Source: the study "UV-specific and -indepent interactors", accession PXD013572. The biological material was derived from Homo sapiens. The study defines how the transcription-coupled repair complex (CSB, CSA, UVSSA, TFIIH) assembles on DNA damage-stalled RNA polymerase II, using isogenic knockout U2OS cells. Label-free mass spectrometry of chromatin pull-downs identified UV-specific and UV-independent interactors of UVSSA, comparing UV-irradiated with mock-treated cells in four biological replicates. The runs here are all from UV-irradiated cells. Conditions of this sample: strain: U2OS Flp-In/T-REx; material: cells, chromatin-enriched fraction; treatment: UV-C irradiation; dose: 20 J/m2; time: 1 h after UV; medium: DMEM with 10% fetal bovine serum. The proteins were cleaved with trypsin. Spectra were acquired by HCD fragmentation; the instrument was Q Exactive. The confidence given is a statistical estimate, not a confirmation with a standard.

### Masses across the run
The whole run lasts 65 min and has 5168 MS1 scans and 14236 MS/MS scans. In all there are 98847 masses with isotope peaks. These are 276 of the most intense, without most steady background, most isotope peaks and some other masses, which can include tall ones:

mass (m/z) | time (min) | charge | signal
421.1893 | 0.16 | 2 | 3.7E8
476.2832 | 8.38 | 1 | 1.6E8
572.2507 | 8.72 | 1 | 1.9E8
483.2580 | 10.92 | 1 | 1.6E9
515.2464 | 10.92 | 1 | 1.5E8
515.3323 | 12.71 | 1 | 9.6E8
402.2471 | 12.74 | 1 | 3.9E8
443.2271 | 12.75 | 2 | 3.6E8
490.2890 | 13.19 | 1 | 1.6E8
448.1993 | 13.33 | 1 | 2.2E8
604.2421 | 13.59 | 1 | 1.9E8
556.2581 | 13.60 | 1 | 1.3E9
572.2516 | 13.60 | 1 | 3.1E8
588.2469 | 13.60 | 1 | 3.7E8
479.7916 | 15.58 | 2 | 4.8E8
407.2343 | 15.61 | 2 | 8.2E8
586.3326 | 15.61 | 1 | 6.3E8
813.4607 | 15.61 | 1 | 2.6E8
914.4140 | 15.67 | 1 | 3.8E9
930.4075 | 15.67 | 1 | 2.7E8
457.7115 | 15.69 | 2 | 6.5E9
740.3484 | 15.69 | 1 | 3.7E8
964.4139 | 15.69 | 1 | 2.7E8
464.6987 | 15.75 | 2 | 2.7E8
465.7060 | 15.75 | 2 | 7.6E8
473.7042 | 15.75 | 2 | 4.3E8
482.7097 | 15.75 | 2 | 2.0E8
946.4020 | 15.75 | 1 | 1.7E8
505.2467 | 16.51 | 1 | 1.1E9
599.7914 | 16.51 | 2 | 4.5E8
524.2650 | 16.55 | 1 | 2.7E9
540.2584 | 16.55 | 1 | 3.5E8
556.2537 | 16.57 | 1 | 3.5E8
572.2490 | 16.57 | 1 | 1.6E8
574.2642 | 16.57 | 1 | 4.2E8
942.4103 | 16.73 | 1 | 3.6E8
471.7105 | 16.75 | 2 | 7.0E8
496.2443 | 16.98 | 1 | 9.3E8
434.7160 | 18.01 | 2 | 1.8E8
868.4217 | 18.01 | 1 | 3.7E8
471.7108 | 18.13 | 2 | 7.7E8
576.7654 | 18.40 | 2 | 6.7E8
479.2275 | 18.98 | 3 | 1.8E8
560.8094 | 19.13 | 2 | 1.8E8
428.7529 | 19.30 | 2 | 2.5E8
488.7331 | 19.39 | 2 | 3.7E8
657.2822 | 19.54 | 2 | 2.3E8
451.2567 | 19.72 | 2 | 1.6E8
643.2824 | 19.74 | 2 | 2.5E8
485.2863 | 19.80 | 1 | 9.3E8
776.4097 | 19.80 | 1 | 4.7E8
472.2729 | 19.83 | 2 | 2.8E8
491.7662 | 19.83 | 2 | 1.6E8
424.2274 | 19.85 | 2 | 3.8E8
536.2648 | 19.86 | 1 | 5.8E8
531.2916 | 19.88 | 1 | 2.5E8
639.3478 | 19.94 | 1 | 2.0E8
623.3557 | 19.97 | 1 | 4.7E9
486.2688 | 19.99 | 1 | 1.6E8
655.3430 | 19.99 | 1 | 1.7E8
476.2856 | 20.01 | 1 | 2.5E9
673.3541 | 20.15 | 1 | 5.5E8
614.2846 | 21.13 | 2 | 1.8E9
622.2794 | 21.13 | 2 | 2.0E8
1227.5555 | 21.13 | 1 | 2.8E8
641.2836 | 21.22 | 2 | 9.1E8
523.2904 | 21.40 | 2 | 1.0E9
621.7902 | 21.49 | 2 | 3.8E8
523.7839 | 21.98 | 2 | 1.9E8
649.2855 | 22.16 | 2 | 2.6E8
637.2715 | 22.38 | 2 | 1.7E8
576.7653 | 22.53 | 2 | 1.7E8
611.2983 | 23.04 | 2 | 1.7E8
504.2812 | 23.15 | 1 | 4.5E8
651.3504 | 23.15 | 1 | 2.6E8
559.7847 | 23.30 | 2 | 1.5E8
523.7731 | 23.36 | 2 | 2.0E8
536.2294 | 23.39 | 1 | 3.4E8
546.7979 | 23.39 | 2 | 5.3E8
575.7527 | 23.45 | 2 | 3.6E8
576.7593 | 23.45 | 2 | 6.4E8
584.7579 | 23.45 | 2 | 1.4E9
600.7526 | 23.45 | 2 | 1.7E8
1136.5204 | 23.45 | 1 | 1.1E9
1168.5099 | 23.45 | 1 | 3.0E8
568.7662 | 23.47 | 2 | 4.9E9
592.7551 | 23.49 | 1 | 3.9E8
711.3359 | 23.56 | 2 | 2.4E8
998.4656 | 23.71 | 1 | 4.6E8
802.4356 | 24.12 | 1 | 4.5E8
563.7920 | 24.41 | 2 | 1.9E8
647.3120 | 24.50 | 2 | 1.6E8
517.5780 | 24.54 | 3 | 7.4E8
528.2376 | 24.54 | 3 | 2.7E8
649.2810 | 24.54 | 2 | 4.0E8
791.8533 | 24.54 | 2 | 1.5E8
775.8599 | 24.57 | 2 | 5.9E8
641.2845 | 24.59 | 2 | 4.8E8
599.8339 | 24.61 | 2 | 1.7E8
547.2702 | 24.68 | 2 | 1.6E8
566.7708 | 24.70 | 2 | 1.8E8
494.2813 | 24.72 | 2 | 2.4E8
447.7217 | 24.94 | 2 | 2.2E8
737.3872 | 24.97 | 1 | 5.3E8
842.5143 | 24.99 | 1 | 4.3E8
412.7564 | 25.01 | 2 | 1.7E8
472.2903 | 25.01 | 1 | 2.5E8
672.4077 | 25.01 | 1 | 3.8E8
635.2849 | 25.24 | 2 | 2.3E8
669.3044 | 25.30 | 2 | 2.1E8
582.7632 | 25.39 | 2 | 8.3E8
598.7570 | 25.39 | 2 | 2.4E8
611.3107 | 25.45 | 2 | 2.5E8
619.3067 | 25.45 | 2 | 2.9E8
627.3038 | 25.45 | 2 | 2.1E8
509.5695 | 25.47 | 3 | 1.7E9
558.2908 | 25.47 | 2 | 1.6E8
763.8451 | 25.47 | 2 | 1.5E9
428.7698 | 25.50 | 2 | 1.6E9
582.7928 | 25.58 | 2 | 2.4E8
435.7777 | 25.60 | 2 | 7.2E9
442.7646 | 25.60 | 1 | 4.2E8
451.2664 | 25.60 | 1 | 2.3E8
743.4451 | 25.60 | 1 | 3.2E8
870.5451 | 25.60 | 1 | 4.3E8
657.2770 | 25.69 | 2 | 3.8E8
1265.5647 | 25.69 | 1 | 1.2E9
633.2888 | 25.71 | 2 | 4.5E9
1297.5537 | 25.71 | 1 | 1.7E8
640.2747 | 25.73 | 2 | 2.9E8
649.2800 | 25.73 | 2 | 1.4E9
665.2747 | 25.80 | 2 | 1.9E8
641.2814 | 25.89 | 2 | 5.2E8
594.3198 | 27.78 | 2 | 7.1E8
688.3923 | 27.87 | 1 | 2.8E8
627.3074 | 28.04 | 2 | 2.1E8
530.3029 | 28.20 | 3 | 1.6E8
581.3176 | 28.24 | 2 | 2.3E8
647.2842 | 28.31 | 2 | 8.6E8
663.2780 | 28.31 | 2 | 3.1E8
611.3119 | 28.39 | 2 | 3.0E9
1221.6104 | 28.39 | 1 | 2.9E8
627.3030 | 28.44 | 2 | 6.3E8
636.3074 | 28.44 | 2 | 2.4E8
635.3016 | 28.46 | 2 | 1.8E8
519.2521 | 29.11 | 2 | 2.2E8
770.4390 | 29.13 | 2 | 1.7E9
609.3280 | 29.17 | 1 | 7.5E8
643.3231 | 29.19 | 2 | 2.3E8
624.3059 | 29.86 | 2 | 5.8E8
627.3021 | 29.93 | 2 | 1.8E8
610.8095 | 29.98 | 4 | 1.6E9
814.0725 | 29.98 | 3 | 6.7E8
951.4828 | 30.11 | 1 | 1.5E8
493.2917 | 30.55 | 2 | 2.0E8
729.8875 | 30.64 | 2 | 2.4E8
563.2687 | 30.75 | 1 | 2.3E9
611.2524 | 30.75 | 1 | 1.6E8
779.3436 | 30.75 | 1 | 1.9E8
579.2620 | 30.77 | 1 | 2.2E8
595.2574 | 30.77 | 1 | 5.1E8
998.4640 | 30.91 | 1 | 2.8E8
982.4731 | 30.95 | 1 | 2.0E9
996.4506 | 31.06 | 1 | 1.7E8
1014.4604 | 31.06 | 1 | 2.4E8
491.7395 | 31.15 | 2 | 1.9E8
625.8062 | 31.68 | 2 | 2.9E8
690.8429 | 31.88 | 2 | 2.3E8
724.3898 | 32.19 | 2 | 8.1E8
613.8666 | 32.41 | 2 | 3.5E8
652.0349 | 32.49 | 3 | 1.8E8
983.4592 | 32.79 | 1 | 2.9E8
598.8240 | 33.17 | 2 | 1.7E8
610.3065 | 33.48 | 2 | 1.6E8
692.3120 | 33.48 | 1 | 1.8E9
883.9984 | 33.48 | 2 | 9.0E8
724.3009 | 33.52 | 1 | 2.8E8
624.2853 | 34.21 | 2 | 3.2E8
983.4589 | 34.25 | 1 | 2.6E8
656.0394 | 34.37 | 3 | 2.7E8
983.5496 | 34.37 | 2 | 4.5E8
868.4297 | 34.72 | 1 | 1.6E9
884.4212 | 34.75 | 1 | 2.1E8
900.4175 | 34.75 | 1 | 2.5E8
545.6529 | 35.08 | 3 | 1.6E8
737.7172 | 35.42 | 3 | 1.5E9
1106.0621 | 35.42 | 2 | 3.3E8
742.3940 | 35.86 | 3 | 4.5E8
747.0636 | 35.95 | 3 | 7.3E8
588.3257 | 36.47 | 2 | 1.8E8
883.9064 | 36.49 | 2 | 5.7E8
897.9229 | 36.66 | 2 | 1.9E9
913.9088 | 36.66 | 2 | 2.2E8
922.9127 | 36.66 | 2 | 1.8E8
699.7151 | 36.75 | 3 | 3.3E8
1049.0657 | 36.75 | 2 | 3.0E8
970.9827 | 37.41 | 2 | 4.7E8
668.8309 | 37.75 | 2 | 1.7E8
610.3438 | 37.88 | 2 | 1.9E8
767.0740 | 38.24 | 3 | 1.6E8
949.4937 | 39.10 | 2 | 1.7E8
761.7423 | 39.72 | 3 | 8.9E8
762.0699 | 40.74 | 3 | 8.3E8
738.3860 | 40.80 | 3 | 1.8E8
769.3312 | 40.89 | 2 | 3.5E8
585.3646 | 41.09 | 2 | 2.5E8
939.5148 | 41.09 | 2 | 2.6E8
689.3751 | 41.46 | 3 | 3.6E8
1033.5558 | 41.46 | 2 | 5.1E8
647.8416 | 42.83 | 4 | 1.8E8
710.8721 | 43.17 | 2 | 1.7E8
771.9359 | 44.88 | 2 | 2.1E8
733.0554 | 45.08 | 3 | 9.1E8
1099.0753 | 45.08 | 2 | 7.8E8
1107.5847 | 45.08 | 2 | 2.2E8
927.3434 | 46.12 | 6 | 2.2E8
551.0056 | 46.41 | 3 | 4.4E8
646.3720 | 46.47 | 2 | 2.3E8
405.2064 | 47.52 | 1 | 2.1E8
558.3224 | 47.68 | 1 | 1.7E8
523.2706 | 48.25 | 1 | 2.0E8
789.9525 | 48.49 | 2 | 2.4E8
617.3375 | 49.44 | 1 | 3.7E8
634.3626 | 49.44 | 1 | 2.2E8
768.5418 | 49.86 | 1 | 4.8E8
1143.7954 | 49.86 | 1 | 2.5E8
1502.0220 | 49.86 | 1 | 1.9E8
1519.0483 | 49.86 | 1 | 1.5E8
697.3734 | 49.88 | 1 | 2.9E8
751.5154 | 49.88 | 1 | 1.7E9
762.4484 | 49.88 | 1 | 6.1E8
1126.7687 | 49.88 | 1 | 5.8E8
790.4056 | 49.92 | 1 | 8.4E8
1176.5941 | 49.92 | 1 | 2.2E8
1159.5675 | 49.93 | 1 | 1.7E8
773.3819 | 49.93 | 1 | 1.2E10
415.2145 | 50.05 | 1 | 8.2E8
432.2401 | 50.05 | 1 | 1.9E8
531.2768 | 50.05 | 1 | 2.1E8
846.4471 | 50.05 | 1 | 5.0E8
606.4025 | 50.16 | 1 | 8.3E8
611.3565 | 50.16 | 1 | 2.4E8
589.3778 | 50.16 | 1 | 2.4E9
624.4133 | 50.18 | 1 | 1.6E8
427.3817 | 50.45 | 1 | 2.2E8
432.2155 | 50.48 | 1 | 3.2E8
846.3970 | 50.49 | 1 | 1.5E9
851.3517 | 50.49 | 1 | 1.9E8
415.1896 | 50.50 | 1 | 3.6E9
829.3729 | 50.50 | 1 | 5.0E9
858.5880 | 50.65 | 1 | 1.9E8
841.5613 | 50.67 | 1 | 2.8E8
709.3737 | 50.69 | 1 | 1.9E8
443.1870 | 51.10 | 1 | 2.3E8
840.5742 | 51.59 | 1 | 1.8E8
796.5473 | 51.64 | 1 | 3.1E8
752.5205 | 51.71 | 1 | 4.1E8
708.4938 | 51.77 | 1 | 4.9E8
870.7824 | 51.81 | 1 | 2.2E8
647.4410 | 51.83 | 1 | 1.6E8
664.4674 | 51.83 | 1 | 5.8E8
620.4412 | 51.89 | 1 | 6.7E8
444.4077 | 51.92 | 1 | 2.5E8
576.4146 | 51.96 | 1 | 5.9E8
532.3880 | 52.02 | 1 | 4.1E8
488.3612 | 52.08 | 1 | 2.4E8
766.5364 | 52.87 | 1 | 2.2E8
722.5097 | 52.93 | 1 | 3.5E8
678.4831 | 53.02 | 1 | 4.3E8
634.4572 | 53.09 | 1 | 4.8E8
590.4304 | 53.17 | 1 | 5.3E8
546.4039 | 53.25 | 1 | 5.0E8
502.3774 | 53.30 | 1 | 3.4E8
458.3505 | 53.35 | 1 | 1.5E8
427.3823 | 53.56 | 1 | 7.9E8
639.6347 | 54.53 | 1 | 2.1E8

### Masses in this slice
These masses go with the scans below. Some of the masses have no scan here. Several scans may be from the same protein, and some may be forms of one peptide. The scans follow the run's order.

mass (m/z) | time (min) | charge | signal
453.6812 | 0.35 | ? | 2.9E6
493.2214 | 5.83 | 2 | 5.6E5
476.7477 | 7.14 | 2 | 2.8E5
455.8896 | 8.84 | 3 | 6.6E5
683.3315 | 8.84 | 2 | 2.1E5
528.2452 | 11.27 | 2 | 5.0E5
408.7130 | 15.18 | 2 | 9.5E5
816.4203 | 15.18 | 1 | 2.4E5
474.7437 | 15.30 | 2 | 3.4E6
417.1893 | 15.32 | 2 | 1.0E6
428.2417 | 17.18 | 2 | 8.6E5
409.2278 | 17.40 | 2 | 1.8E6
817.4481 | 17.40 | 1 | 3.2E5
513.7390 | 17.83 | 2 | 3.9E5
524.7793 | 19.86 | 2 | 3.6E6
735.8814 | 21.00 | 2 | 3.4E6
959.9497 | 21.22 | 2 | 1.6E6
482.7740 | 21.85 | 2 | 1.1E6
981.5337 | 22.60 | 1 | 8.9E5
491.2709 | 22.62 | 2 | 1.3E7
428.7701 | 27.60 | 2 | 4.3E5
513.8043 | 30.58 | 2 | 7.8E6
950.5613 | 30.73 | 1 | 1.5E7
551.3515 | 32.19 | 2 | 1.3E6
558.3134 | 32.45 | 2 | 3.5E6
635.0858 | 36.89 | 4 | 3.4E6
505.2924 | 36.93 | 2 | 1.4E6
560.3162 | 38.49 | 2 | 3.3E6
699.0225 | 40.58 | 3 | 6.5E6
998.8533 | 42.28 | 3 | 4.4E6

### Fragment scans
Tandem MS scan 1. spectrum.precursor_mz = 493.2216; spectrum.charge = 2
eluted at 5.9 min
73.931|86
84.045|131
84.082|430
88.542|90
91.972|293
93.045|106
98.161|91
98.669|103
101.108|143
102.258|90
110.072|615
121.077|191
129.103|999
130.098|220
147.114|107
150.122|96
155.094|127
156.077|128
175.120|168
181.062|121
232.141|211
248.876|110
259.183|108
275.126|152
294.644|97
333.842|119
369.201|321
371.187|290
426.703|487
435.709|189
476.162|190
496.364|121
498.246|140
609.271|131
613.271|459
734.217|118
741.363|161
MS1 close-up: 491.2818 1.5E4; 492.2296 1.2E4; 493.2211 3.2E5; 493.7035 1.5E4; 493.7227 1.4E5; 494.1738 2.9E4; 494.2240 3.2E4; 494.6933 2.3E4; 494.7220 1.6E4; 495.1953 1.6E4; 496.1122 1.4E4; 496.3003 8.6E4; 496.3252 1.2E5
Peak identities: y1 +R (175.120), y2 +G (232.141), y3 +H (369.201), y4 +E (498.246), y5 +D (613.271), y6 +K (741.363), y6++ (371.187), y7++ +E (435.709), y7-H2O++ (426.703), E-H2O immonium (84.045), K-NH3 immonium (84.082), K immonium (101.108), H immonium (110.072)
Peptide candidates: {"DEKDEHGR": 0.99}
Protein: Heterogeneous nuclear ribonucleoprotein U-like protein 2 (HNRNPUL2, Q1KMD3)

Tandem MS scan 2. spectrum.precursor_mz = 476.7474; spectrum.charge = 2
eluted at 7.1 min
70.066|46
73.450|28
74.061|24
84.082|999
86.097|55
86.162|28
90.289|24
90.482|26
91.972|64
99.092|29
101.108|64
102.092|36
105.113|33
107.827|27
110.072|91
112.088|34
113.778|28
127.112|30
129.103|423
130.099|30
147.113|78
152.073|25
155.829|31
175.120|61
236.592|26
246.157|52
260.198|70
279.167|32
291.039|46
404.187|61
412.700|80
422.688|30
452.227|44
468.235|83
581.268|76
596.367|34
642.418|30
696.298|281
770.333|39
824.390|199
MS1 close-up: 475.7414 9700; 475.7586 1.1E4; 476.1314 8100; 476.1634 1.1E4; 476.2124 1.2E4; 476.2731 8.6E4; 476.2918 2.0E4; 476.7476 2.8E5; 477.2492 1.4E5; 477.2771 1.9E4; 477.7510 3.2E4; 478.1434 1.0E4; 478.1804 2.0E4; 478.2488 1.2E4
Peak identities: y1 +R (175.120), y3 +NY (452.227), y4 +E (581.268), y5 +D (696.298), y6 +K (824.390), y6++ (412.700), y6-NH3++ (404.187), a1 (101.108), precursor-NH3++ (468.235), K-NH3 immonium (84.082), R-NH3 immonium (112.088)
Peptide candidates: {"KKDENYR": 0.99}
Protein: Partitioning defective 3 homolog (PARD3, Q8TEW0)

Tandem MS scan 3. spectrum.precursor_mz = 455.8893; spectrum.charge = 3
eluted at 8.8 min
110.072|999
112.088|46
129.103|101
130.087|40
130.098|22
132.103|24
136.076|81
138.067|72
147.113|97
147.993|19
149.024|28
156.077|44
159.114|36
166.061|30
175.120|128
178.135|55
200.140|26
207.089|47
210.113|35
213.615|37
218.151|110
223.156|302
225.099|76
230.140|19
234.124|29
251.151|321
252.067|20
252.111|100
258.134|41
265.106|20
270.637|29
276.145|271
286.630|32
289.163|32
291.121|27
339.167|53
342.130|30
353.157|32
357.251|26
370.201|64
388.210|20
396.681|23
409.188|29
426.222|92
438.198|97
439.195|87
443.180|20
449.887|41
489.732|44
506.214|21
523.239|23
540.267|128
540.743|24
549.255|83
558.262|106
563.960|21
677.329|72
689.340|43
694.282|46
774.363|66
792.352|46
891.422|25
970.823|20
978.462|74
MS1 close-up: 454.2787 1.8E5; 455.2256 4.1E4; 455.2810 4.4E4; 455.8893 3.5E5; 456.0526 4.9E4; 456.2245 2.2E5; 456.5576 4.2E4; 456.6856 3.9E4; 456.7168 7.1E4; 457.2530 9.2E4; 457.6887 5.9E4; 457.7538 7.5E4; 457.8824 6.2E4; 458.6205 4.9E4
Peak identities: y1 +R (175.120), y2 +N (289.163), y3 +H (426.222), y3++ (213.615), y4 +N (540.267), y4++ (270.637), y5 +H (677.329), y5++ (339.167), y6 +D (792.352), y6++ (396.681), y7 +V (891.422), y8 +S (978.462), y8++ (489.732), y9++ +H (558.262), b2 +HL (251.151), b3 +H (388.210), b6 +SVD (689.340), y4-NH3 (523.239), y9-H2O++ (549.255), b3-H2O (370.201), a2 (223.156), precursor-H2O+++ (449.887), int HS-H2O (207.089), int HS (225.099), int HN (252.111), int HSVD (439.195), H immonium (110.072), R-NH3 immonium (112.088)
Peptide candidates: {"HLHSVDHNHNR": 0.99}
Protein: A-kinase anchor protein 8 (AKAP8, O43823)

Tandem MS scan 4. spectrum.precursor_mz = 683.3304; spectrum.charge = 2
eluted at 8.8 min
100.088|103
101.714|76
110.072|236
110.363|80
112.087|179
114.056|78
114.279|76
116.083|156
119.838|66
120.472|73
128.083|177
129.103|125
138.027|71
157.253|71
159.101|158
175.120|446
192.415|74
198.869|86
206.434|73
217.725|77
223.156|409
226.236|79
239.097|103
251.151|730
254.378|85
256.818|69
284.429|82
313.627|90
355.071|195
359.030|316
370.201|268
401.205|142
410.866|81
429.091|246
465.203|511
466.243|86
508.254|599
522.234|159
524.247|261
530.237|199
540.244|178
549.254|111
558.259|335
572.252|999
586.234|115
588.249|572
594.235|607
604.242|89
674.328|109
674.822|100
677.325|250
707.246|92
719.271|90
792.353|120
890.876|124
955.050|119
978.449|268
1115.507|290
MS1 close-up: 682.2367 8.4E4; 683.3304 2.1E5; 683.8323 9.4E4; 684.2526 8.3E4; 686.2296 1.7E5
Same neutral mass as scan 3, at another charge and at about the same time. Shared peaks include scan 3's b2, y1, y5, y6, y8 and y9++.
Peak identities: y1 +R (175.120), y5 (677.325), y6 +D (792.353), y8 +SV (978.449), y9 +H (1115.507), y9++ (558.259), b2 +HL (251.151), y9-H2O++ (549.254), b3-H2O (370.201), a2 (223.156), precursor-H2O++ (674.328), precursor-NH3++ (674.822), H immonium (110.072), R-NH3 immonium (112.087)
Peptide candidates: {"HLHSVDHNHNR": 0.95}
Protein: A-kinase anchor protein 8 (AKAP8, O43823)

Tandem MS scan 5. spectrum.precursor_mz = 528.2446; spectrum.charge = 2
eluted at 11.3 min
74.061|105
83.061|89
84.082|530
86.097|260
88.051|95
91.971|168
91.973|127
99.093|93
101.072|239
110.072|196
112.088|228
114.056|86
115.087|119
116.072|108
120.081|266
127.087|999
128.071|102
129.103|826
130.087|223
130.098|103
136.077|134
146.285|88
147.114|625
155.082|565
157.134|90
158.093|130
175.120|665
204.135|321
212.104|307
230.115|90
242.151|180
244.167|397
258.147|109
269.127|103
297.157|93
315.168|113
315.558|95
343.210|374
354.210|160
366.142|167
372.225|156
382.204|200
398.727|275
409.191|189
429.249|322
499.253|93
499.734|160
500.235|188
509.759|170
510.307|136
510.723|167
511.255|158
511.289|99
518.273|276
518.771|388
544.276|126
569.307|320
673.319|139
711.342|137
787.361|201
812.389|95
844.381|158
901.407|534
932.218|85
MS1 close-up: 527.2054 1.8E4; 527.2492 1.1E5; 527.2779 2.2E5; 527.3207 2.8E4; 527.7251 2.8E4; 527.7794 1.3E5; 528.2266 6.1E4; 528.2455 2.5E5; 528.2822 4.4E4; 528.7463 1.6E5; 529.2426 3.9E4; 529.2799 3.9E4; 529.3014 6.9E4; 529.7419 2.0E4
Peak identities: y1 +K (147.114), y3 +PQ (372.225), y4 +G (429.249), y5 +D (544.276), y6 +E (673.319), y7 +N (787.361), y8 +G (844.381), y9 +G (901.407), y10++ +P (499.734), b2 +GP (155.082), b3 +G (212.104), b4 +G (269.127), y1-H2O (129.103), y1-NH3 (130.087), y2-NH3 (258.147), b5-NH3 (366.142), a2 (127.087), K-NH3 immonium (84.082), Q immonium (101.072), y10++ M+1 (500.235)
Peptide candidates: {"GPGGNEDGPQK": 0.99}
Protein: E3 ubiquitin-protein ligase TRIM47 (TRIM47, Q96LD4)

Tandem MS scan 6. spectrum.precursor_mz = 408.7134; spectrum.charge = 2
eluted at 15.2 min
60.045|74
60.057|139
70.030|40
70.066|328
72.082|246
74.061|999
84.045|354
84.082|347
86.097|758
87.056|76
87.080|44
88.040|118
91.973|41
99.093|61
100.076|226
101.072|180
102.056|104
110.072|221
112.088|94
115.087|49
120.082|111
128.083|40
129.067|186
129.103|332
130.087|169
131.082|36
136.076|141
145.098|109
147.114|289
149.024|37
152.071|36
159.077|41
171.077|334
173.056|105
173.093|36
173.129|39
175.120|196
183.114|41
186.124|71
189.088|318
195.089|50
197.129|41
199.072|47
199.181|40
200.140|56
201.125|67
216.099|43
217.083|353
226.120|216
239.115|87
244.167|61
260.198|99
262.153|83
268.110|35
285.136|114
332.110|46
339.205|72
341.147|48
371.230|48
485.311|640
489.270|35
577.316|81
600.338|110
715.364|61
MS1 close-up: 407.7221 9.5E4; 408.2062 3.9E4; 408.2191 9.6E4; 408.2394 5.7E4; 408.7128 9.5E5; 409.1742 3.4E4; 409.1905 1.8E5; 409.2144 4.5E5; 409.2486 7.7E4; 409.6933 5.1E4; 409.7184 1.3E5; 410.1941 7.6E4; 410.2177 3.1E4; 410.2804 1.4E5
Peak identities: y1 +K (147.114), y2 +L (260.198), y4 +PQ (485.311), y5 +D (600.338), y6 +D (715.364), b2 +TD (217.083), b3 +D (332.110), y1-H2O (129.103), y1-NH3 (130.087), y3-NH3 (371.230), b2-H2O (199.072), a1 (74.061), a2 (189.088), int PQ (226.120), int PQL (339.205), int DPQ (341.147), P immonium (70.066), Q-NH3 immonium (84.045), K-NH3 immonium (84.082), L/I immonium (86.097), D immonium (88.040), Q immonium (101.072)
Peptide candidates: {"TDDPQLK": 0.95, "TDDPQIK": 0.05}
Protein: Cyclic AMP-dependent transcription factor ATF-1 (ATF1, P18846) (or a close relative)

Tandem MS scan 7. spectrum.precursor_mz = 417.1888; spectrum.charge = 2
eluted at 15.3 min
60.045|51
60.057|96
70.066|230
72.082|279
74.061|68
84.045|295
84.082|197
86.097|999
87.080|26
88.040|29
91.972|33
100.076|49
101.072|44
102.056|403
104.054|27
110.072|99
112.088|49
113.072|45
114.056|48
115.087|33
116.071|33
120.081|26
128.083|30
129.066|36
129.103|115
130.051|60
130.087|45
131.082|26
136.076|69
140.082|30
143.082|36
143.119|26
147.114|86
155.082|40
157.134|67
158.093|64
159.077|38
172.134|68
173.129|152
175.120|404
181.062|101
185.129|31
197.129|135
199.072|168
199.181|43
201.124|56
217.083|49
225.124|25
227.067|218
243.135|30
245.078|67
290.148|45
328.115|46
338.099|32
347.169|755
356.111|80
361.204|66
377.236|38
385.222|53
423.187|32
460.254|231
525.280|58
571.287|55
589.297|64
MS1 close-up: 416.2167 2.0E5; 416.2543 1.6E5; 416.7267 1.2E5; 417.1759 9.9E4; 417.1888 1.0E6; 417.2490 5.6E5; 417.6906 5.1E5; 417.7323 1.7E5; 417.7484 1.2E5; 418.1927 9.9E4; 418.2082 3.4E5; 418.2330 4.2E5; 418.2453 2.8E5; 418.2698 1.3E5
Peak identities: y1 +R (175.120), y2 +D (290.148), y3 +G (347.169), y4 +L (460.254), y5 +E (589.297), b2 +ED (245.078), y1-NH3 (158.093), y5-H2O (571.287), b2-H2O (227.067), b3-H2O (356.111), a1 (102.056), a2 (217.083), int EL-H2O (225.124), int EL (243.135), E-H2O immonium (84.045), L/I immonium (86.097), D immonium (88.040), R-NH3 immonium (112.088)
Peptide candidates: {"EDELGDR": 0.99}
Protein: Interleukin-18 (IL18, Q14116)

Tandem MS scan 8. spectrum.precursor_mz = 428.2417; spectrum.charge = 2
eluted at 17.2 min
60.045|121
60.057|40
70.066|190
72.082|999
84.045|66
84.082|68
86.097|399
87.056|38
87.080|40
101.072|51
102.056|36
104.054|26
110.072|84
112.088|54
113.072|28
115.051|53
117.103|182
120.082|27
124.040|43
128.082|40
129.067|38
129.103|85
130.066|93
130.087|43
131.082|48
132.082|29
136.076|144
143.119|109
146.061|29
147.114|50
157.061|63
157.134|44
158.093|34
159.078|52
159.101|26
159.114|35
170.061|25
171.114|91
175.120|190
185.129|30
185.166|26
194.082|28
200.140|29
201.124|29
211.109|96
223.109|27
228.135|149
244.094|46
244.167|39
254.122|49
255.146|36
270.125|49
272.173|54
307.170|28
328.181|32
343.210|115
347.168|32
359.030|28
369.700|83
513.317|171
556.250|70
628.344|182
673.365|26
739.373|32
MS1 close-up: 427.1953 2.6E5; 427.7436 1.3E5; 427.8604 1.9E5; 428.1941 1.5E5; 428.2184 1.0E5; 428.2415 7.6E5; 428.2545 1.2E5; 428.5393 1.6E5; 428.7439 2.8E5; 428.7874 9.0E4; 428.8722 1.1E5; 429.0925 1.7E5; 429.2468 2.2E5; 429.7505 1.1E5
Peak identities: y1 +R (175.120), y2 +P (272.173), y3 +A (343.210), y5 +GI (513.317), y6 +D (628.344), b2 +VQ (228.135), y1-NH3 (158.093), y2-NH3 (255.146), y7-NH3 (739.373), y7-H2O++ (369.700), b2-NH3 (211.109), a2 (200.140), int GI-CO (143.119), int IA-CO (157.134), int GI (171.114), int IA (185.129), int QD (244.094), P immonium (70.066), V immonium (72.082), Q-NH3 immonium (84.045), L/I immonium (86.097), Q immonium (101.072), R-NH3 immonium (112.088)
Peptide candidates: {"VQDGIAPR": 0.98}
Protein: Ubiquitin carboxyl-terminal hydrolase 5 (USP5, P45974)

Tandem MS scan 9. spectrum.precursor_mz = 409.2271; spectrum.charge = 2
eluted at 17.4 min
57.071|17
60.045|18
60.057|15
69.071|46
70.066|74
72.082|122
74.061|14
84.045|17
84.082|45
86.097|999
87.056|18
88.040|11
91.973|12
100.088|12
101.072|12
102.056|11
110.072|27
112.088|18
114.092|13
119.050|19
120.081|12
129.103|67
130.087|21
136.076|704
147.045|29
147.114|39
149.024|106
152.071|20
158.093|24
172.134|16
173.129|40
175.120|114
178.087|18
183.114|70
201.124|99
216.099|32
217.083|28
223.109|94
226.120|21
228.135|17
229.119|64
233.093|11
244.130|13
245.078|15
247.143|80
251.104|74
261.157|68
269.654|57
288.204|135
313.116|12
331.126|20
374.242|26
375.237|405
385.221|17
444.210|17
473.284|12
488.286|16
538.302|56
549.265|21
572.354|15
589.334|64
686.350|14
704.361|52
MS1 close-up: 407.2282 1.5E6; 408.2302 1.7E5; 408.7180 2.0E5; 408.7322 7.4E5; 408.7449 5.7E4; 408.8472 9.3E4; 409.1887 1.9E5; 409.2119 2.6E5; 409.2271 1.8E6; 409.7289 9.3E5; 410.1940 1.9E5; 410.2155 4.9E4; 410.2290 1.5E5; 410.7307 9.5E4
Peak identities: y1 +K (147.114), y2 +N (261.157), y3 +L (374.242), y4 +N (488.286), y5 +T (589.334), y6 +D (704.361), b2 +ID (229.119), b4 +TN (444.210), y1-H2O (129.103), y1-NH3 (130.087), y2-NH3 (244.130), y6-H2O (686.350), a2 (201.124), int DTN-H2O (313.116), int DTN (331.126), T immonium (74.061), K-NH3 immonium (84.082), L/I immonium (86.097), N immonium (87.056), D immonium (88.040)
Peptide candidates: {"IDTNLNK": 0.99}
Protein: Succinate dehydrogenase [ubiquinone] iron-sulfur subunit, mitochondrial (SDHB, P21912)

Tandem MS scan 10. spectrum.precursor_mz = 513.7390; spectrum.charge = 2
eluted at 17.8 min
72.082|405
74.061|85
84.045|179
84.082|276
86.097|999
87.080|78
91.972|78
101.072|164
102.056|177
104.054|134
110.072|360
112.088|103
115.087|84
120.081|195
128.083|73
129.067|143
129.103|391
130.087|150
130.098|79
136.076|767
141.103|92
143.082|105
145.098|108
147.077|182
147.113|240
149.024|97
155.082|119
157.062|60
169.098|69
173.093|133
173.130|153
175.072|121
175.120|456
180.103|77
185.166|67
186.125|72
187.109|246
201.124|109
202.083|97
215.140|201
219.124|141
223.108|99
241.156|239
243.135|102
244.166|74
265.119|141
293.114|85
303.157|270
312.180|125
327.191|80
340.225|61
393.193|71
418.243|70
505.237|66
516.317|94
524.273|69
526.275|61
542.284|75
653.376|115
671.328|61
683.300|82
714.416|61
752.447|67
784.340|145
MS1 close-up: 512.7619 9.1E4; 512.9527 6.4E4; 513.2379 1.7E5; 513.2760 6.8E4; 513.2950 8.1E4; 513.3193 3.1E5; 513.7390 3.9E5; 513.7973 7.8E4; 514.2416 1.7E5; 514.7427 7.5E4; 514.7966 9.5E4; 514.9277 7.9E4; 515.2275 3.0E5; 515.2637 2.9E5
Peak identities: y1 +K (147.113), y5 (683.300), y6 +T (784.340), b2 +LE (243.135), y1-H2O (129.103), y1-NH3 (130.087), a2 (215.140), T immonium (74.061), E-H2O immonium (84.045), K-NH3 immonium (84.082), L/I immonium (86.097), E immonium (102.056), Y immonium (136.076)
Peptide candidates: {"LETYDEEK": 0.85}
Protein: Serine protease FAM111B (FAM111B, Q6SJ93)

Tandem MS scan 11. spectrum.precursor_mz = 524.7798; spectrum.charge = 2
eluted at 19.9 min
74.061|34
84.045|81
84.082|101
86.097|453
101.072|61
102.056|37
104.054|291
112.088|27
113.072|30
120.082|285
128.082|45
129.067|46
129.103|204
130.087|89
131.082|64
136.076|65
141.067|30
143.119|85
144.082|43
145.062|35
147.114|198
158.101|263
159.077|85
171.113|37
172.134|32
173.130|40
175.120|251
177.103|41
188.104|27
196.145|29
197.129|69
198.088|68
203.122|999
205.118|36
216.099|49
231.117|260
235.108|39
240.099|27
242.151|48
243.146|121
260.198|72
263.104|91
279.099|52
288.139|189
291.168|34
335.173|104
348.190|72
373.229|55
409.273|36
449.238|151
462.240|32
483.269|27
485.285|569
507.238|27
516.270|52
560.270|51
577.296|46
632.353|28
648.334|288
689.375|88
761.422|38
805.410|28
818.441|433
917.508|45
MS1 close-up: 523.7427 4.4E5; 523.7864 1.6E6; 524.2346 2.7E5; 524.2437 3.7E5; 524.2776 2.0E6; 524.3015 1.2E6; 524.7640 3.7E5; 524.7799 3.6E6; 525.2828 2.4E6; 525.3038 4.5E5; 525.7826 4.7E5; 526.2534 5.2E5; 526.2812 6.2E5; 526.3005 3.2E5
Peak identities: y1 +K (147.114), y3 +SG (291.168), y4 +G (348.190), y5 +T (449.238), y6 +Q (577.296), y7 +A (648.334), y8 +I (761.422), y9 +G (818.441), y10 +V (917.508), b2 +MV (231.117), b3 +G (288.139), y1-H2O (129.103), y1-NH3 (130.087), y6-NH3 (560.270), a2 (203.122), precursor-NH3++ (516.270), int TG-CO (131.082), int TG-H2O (141.067), int GI-CO (143.119), int GS (145.062), int TG (159.077), int GI (171.113), int GIA (242.151), T immonium (74.061), Q-NH3 immonium (84.045), K-NH3 immonium (84.082), L/I immonium (86.097), Q immonium (101.072), M immonium (104.054)
Peptide candidates: {"MVGIAQTGSGK": 0.99}
Protein: Probable ATP-dependent RNA helicase DDX17 (DDX17, Q92841)

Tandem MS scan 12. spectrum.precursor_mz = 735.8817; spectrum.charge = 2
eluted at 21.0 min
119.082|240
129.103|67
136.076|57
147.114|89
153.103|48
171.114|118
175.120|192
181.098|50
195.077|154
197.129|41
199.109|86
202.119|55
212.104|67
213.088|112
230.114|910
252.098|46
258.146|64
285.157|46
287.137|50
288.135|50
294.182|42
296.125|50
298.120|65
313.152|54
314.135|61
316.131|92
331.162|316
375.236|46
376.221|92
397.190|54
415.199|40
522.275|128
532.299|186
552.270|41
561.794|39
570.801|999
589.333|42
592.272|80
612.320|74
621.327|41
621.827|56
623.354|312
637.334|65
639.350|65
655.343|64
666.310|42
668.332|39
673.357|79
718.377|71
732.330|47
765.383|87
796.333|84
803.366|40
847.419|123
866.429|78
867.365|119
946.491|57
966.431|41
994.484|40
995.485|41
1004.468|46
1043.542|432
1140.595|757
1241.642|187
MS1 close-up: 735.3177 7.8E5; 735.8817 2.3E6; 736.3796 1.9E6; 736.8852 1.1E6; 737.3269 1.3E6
Peak identities: y1 +K (147.114), y3 +TQ (376.221), y5 +NV (589.333), y6 +E (718.377), y7 +E (847.419), y8 +V (946.491), y9 +P (1043.542), y9++ (522.275), y10 +P (1140.595), y10++ (570.801), y11 +T (1241.642), y11++ (621.327), b2 +TQ (230.114), b3 +T (331.162), y1-H2O (129.103), y2-NH3 (258.146), y10-H2O++ (561.794), y11-H2O++ (612.320), b2-H2O (212.104), b2-NH3 (213.088), b3-H2O (313.152), b3-NH3 (314.135), a2 (202.119), int TP-CO (171.114), int TP-H2O (181.098), int PV (197.129), int TP (199.109), int PPV (294.182), int PPVEE (552.270), int PPVEEN (666.310), int PVEENV (668.332), y11++ M+1 (621.827)
Peptide candidates: {"TQTPPVEENVTQK": 0.99}
Protein: tRNA N(3)-cytidine methyltransferase METTL2B (METTL2B, Q6P1Q9)

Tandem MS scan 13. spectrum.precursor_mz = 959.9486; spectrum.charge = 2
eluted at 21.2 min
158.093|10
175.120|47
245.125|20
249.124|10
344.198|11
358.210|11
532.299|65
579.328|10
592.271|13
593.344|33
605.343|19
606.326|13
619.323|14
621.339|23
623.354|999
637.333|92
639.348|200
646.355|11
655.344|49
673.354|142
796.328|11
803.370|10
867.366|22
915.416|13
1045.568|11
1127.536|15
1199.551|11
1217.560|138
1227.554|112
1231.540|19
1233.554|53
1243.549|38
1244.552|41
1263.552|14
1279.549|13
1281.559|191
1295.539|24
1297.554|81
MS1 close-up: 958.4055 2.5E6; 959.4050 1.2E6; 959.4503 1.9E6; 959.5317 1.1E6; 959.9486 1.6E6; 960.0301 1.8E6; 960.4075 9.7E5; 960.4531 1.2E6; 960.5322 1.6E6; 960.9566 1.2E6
Peak identities: no assignments
Peptide candidates: unassigned

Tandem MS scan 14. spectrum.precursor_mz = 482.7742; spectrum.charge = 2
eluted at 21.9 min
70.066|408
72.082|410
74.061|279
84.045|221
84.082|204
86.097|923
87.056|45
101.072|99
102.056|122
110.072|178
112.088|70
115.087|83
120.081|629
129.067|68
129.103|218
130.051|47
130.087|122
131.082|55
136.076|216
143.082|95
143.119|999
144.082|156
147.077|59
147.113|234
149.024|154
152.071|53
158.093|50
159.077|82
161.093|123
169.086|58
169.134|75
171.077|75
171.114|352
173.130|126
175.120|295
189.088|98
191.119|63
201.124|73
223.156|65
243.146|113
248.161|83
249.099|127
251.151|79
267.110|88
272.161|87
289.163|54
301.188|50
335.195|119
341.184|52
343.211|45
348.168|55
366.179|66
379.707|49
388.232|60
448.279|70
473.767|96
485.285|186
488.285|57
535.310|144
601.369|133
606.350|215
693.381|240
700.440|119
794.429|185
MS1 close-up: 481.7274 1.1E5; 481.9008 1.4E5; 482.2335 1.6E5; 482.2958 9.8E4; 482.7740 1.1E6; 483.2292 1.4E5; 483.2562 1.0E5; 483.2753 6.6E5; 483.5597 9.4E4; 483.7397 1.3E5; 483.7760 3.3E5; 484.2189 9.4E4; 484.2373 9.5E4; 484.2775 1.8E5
Peak identities: y1 +K (147.113), y2 +T (248.161), y3 +S (335.195), y4 +L (448.279), y5 +S (535.310), y6 +A (606.350), y7 +S (693.381), y8 +T (794.429), b2 +GL (171.114), b3 +T (272.161), y1-H2O (129.103), y1-NH3 (130.087), b4-H2O (341.184), a2 (143.119), precursor-H2O++ (473.767), T immonium (74.061), K-NH3 immonium (84.082), L/I immonium (86.097)
Peptide candidates: {"GLTSASLSTK": 0.99}
Protein: Pituitary homeobox 2 (PITX2, Q99697)

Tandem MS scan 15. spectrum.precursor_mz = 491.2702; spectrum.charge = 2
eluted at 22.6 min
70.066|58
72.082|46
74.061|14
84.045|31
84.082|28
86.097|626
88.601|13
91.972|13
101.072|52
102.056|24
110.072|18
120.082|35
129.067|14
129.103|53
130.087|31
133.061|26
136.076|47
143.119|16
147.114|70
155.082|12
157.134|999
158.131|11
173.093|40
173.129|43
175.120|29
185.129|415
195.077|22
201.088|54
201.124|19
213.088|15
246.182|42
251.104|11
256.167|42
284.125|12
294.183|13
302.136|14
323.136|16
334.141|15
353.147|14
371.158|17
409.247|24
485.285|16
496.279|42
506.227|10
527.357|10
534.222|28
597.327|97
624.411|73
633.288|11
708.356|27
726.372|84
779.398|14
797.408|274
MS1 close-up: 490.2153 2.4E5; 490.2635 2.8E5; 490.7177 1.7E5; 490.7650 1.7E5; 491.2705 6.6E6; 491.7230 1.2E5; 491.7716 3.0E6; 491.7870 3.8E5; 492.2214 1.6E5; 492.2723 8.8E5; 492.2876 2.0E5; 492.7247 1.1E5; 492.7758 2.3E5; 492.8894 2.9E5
Peak identities: y1 +K (147.114), y2 +V (246.182), y3 +Y (409.247), y4 +S (496.279), y5 +T (597.327), y6 +E (726.372), y7 +A (797.408), b2 +AL (185.129), b3 +A (256.167), y1-H2O (129.103), y1-NH3 (130.087), y6-H2O (708.356), y7-H2O (779.398), a2 (157.134), int AE-CO (173.093), int AE (201.088), int SY (251.104), int AET-H2O (284.125), int AET (302.136), V immonium (72.082), T immonium (74.061), E-H2O immonium (84.045), K-NH3 immonium (84.082), L/I immonium (86.097), E immonium (102.056), Y immonium (136.076)
Peptide candidates: {"ALAETSYVK": 0.99}
Protein: Melanoma-associated antigen 4 (MAGEA4, P43358) (or a close relative)

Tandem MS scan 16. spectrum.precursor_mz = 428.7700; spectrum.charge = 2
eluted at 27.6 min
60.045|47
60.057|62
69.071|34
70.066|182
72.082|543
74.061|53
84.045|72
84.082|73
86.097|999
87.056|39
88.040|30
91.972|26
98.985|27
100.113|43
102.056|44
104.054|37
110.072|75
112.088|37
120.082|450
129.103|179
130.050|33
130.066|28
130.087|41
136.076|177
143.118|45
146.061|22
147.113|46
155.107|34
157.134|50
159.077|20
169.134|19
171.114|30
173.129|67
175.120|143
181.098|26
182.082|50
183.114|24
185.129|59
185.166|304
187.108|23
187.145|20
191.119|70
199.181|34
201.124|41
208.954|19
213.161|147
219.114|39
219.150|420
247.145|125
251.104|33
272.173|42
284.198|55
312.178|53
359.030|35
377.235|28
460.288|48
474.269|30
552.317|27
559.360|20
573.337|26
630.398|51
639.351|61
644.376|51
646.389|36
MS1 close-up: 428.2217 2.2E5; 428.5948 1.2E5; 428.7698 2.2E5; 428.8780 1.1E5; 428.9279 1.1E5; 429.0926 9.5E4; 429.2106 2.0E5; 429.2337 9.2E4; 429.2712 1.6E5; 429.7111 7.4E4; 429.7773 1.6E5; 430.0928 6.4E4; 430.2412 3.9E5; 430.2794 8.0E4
Peak identities: no assignments
Peptide candidates: no confident match

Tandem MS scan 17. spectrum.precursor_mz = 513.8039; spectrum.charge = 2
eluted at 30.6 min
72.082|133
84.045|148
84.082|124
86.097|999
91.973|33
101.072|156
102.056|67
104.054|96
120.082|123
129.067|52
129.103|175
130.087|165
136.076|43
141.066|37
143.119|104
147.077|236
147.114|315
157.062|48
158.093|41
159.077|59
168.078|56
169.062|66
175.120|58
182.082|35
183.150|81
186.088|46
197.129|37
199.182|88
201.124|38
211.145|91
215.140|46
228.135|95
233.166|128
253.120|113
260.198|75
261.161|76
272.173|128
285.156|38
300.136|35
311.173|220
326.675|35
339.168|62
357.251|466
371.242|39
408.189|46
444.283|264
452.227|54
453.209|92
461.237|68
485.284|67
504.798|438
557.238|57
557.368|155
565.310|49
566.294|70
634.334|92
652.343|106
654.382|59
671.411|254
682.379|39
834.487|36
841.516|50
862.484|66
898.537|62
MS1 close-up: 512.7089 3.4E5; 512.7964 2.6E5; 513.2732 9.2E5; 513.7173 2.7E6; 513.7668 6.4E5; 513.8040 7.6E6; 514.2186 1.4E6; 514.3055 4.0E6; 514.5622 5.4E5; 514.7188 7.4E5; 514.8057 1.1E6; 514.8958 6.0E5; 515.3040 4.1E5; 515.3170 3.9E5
Peak identities: y1 +K (147.114), y2 +L (260.198), y3 +P (357.251), y4 +S (444.283), y5 +L (557.368), y6 +N (671.411), y8 +GL (841.516), y9 +G (898.537), b2 +QG (186.088), y1-H2O (129.103), y1-NH3 (130.087), y6-NH3 (654.382), b2-H2O (168.078), b2-NH3 (169.062), b4-NH3 (339.168), b5-H2O (452.227), b5-NH3 (453.209), b6-H2O (565.310), b6-NH3 (566.294), b7-H2O (652.343), b9-H2O (862.484), a1 (101.072), a2 (158.093), precursor-H2O++ (504.798), int PL-CO (183.150), int LS (201.124), int PL (211.145), int LN (228.135), int GLN (285.156), Q-NH3 immonium (84.045), K-NH3 immonium (84.082), L/I immonium (86.097)
Peptide candidates: {"QGGLNLSPLK": 0.99}
Protein: Protein CMSS1 (CMSS1, Q9BQ75)

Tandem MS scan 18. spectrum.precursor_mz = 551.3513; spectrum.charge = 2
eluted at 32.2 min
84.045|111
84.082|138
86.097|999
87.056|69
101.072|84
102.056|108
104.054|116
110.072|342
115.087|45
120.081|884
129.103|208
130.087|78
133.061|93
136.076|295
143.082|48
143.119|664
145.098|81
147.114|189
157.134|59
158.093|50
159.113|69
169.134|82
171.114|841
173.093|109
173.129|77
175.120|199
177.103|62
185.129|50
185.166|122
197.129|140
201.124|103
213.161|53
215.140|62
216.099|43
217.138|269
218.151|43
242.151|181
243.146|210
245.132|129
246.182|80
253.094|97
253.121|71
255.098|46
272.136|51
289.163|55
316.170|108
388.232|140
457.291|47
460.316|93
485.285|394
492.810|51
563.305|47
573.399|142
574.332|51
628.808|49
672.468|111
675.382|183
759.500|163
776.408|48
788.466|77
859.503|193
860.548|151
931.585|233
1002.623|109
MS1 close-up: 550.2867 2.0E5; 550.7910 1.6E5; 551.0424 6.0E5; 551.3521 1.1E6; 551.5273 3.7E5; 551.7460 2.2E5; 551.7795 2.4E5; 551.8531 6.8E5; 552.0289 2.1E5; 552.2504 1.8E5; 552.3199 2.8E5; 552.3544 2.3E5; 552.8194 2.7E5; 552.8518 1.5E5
Peak identities: y1 +K (147.114), y2 +V (246.182), y4 +TI (460.316), y5 +I (573.399), y6 +V (672.468), y7 +S (759.500), y8 +T (860.548), y9 +A (931.585), y10 +A (1002.623), b2 +VA (171.114), b3 +A (242.151), y1-H2O (129.103), y1-NH3 (130.087), y9-H2O++ (457.291), y10-H2O++ (492.810), a2 (143.119), int AA-CO (115.087), int AA (143.082), int AT-CO (145.098), int AT (173.093), int VI-CO (185.166), int IT-H2O (197.129), int VI (213.161), int IT (215.140), K-NH3 immonium (84.082), L/I immonium (86.097)
Peptide candidates: {"VAATSVITIVK": 0.99}
Protein: Transcription factor MafG (MAFG, O15525)

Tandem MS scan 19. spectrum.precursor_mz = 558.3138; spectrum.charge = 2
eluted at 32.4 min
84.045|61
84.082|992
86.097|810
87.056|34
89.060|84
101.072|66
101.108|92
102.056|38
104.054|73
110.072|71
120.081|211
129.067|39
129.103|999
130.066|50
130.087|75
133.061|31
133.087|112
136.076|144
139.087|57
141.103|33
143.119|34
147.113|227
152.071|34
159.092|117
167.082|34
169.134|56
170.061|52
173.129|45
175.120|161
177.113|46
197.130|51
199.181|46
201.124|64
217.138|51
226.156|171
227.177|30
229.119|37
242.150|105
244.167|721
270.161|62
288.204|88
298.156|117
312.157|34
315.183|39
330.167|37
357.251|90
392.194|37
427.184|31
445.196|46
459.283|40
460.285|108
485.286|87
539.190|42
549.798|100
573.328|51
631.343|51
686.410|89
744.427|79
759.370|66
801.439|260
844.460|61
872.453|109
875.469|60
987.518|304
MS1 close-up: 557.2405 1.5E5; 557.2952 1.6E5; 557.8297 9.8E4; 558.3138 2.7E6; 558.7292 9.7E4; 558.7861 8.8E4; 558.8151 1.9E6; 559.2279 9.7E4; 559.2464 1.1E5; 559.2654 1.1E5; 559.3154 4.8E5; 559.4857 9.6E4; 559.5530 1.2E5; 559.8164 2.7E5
Peak identities: y1 +K (147.113), y2 +P (244.167), y3 +L (357.251), y5 +SE (573.328), y6 +L (686.410), y7 +D (801.439), y8 +W (987.518), b2 +KW (315.183), b6 (759.370), b7 +L (872.453), y1-H2O (129.103), y1-NH3 (130.087), y2-H2O (226.156), b2-NH3 (298.156), a1 (101.108), a7 (844.460), precursor-NH3++ (549.798), int LSE-H2O (312.157), int LSE (330.167), int DLSE (445.196), E-H2O immonium (84.045), K-NH3 immonium (84.082), L/I immonium (86.097), E immonium (102.056), W immonium (159.092)
Peptide candidates: {"KWDLSELPK": 0.99}
Protein: Probable ATP-dependent RNA helicase DDX17 (DDX17, Q92841)

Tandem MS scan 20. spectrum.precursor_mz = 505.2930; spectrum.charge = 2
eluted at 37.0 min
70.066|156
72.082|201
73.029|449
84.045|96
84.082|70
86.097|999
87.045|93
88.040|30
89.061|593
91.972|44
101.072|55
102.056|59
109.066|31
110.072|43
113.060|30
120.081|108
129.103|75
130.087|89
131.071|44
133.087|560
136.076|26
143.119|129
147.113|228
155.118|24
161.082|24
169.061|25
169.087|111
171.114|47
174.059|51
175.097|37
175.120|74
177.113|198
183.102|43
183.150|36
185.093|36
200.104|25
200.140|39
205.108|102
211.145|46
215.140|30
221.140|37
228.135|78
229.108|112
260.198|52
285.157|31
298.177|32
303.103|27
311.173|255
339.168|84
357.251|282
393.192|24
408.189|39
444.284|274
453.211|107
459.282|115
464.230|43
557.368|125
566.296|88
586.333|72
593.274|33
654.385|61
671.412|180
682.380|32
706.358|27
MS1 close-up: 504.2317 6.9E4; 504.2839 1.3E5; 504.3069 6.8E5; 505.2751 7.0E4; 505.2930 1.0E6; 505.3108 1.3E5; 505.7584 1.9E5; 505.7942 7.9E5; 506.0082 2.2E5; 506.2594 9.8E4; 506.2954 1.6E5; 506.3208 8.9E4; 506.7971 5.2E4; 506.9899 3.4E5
Relative to scan 17, the neutral mass is about 17.02 Da lighter. The peaks in common include scan 17's y1, y2, y3, y4, y5 and y6. Moved by the same mass: that scan's b2 to 169.061.
Peak identities: y1 +K (147.113), y2 +L (260.198), y3 +P (357.251), y4 +S (444.284), y5 +L (557.368), y6 +N (671.412), b2 +[Gln->pyro-Glu]-QG (169.061), b4 +GL (339.168), b5 +N (453.211), b6 +L (566.296), y1-H2O (129.103), y1-NH3 (130.087), y6-NH3 (654.385), a1 (84.045), a4 (311.173), int GGL (228.135), int GLN (285.157), int LSP (298.177), P immonium (70.066), K-NH3 immonium (84.082), L/I immonium (86.097), Q immonium (101.072)
Peptide candidates: {"[Gln->pyro-Glu]-QGGLNLSPLK": 0.99}
Protein: Protein CMSS1 (CMSS1, Q9BQ75)

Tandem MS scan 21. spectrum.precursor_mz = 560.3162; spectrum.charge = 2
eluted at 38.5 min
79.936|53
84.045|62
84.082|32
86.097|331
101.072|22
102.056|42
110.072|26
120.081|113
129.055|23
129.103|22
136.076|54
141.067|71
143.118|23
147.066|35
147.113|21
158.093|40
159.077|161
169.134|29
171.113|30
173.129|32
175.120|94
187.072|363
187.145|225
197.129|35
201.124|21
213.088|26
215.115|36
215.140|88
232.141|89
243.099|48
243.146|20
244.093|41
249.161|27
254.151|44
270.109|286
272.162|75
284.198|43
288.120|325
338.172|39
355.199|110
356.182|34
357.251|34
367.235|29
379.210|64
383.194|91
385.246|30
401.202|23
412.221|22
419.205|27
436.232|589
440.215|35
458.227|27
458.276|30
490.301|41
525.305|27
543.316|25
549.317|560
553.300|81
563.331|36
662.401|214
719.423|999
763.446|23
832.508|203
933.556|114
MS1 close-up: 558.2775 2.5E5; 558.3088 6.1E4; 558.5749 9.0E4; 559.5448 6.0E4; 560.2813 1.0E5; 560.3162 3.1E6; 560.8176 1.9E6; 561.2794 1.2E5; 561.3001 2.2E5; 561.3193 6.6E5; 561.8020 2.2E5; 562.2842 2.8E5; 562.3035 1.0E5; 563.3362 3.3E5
Peak identities: y1 +R (175.120), y2 +G (232.141), y3 +F (379.210), y4 +G (436.232), y5 +I (549.317), y6 +L (662.401), y7 +G (719.423), y8 +L (832.508), y9 +T (933.556), b2 +GE (187.072), b3 +T (288.120), b4 +L (401.202), b5 +G (458.227), y1-NH3 (158.093), y2-NH3 (215.115), y4-NH3 (419.205), y9-H2O++ (458.276), b3-H2O (270.109), b4-H2O (383.194), b5-H2O (440.215), b6-H2O (553.300), a2 (159.077), int LG-CO (143.118), int LG (171.113), int TL-CO (187.145), int TL-H2O (197.129), int TL (215.140), int TLG-H2O (254.151), int TLG (272.162), int LGL (284.198), int TLGL (385.246), E-H2O immonium (84.045), L/I immonium (86.097), E immonium (102.056), F immonium (120.081)
Peptide candidates: {"GETLGLIGFGR": 0.99}
Protein: C-terminal-binding protein 2 (CTBP2, P56545)

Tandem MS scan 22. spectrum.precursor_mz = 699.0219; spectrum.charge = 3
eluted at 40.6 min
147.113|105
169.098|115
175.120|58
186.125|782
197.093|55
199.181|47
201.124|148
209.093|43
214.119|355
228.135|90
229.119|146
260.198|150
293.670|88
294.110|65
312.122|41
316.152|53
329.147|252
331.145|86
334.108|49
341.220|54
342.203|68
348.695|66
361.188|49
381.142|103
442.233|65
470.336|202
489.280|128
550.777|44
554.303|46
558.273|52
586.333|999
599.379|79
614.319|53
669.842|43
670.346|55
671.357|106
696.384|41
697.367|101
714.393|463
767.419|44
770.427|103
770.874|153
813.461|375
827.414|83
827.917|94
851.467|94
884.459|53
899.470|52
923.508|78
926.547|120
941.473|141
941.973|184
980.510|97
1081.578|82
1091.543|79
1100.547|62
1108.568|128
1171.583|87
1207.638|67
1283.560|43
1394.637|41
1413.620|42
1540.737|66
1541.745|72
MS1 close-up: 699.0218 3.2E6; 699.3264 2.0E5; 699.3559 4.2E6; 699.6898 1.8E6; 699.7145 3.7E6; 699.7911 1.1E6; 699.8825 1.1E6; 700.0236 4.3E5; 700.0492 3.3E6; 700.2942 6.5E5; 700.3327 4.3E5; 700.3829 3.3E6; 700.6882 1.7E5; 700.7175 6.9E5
Peak identities: y1 +K (147.113), y2 +L (260.198), y4 +PI (470.336), y5 +E (599.379), y7 +HD (851.467), y8 +E (980.510), y9 +Q (1108.568), y10 +V (1207.638), y11++ +M (669.842), y13 +SD (1540.737), y13++ (770.874), y14++ +L (827.414), y16++ +DL (941.473), b2 +NV (214.119), b3 +D (329.147), b4 +L (442.233), y9-NH3 (1091.543), b2-NH3 (197.093), b3-NH3 (312.122), a2 (186.125), int LS (201.124), int VQ (228.135), int DL (229.119), int LSD (316.152), int SDM (334.108), int DLL (342.203), y11++ M+1 (670.346), y14++ M+1 (827.917), y16++ M+1 (941.973), y13 M+1 (1541.745)
Peptide candidates: {"NVDLLSDMVQEHDEPILK": 0.99}
Protein: Nucleosome assembly protein 1-like 1 (NAP1L1, P55209)

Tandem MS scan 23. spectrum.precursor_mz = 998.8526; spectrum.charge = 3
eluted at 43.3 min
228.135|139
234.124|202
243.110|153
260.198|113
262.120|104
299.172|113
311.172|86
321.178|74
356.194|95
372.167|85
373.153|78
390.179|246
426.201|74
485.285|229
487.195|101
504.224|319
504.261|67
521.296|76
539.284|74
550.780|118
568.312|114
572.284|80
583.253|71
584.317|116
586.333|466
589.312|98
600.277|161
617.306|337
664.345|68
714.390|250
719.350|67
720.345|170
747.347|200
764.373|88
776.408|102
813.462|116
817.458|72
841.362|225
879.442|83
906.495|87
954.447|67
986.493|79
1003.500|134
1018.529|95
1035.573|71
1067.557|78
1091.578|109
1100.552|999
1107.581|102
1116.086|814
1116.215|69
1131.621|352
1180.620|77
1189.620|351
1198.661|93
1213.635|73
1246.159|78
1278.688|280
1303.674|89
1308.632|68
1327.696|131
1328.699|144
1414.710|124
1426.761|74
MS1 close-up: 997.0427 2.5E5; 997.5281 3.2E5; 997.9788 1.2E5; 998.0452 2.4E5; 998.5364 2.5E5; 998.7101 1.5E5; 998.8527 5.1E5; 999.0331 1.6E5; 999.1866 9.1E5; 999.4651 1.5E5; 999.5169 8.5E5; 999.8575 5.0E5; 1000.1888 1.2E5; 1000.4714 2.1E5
Peak identities: y2 +LK (260.198), y6 (720.345), y9 +PSV (1003.500), y10 +P (1100.552), y10++ (550.780), y11 +I (1213.635), y12++ +N (664.345), y13 +S (1414.710), y20++ (1067.557), y21++ +P (1116.086), y22++ +F (1189.620), b2 +NF (262.120), b3 +Q (390.179), b4 +N (504.224), b5 +I (617.306), b6 +F (764.373), y21-NH3++ (1107.581), y22-H2O++ (1180.620), b3-H2O (372.167), b3-NH3 (373.153), b4-NH3 (487.195), b5-NH3 (600.277), b6-NH3 (747.347), a2 (234.124), a5 (589.312), int NI (228.135), int QN (243.110), int QNI (356.194)
Peptide candidates: {"NFQNIFPPSATLHLSNIPPSVSEEDLK": 0.99}
Protein: Polypyrimidine tract-binding protein 1 (PTBP1, P26599)

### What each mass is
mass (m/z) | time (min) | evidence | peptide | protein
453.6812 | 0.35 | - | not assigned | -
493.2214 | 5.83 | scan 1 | DEKDEHGR | HNRNPUL2
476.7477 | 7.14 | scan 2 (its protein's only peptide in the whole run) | KKDENYR | PARD3 (rests on one peptide)
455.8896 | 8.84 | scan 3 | HLHSVDHNHNR | AKAP8
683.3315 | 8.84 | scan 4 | HLHSVDHNHNR | AKAP8
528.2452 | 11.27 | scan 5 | GPGGNEDGPQK | TRIM47
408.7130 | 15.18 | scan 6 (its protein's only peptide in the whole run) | TDDPQLK | ATF1 (or a close relative) (rests on one peptide)
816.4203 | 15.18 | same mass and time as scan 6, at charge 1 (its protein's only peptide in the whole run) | TDDPQLK | ATF1 (or a close relative) (rests on one peptide)
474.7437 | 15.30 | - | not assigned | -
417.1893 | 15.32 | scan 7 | EDELGDR | IL18
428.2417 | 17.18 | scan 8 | VQDGIAPR | USP5
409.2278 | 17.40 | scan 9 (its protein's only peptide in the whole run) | IDTNLNK | SDHB (rests on one peptide)
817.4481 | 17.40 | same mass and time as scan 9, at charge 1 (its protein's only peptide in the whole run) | IDTNLNK | SDHB (rests on one peptide)
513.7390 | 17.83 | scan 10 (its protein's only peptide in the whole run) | LETYDEEK | FAM111B (rests on one peptide)
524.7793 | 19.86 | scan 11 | MVGIAQTGSGK | DDX17
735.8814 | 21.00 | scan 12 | TQTPPVEENVTQK | METTL2B
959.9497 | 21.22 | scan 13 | not assigned | -
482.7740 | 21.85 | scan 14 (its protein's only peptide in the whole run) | GLTSASLSTK | PITX2 (rests on one peptide)
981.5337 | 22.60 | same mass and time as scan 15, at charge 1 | ALAETSYVK | MAGEA4 (or a close relative)
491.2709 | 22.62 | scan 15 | ALAETSYVK | MAGEA4 (or a close relative)
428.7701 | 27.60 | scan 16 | not assigned | -
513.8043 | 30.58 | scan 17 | QGGLNLSPLK | CMSS1
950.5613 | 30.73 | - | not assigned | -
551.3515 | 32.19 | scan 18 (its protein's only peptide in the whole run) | VAATSVITIVK | MAFG (rests on one peptide)
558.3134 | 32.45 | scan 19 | KWDLSELPK | DDX17
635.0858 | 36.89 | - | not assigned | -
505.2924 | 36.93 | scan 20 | [Gln->pyro-Glu]-QGGLNLSPLK | CMSS1
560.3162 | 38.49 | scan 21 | GETLGLIGFGR | CTBP2
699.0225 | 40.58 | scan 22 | NVDLLSDMVQEHDEPILK | NAP1L1
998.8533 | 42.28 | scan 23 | NFQNIFPPSATLHLSNIPPSVSEEDLK | PTBP1

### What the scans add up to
- Scans 11 and 19: 2 peptides of Probable ATP-dependent RNA helicase DDX17 (DDX17, Q92841). These scans cover residues 121-129 and 211-221 of its 729 residues.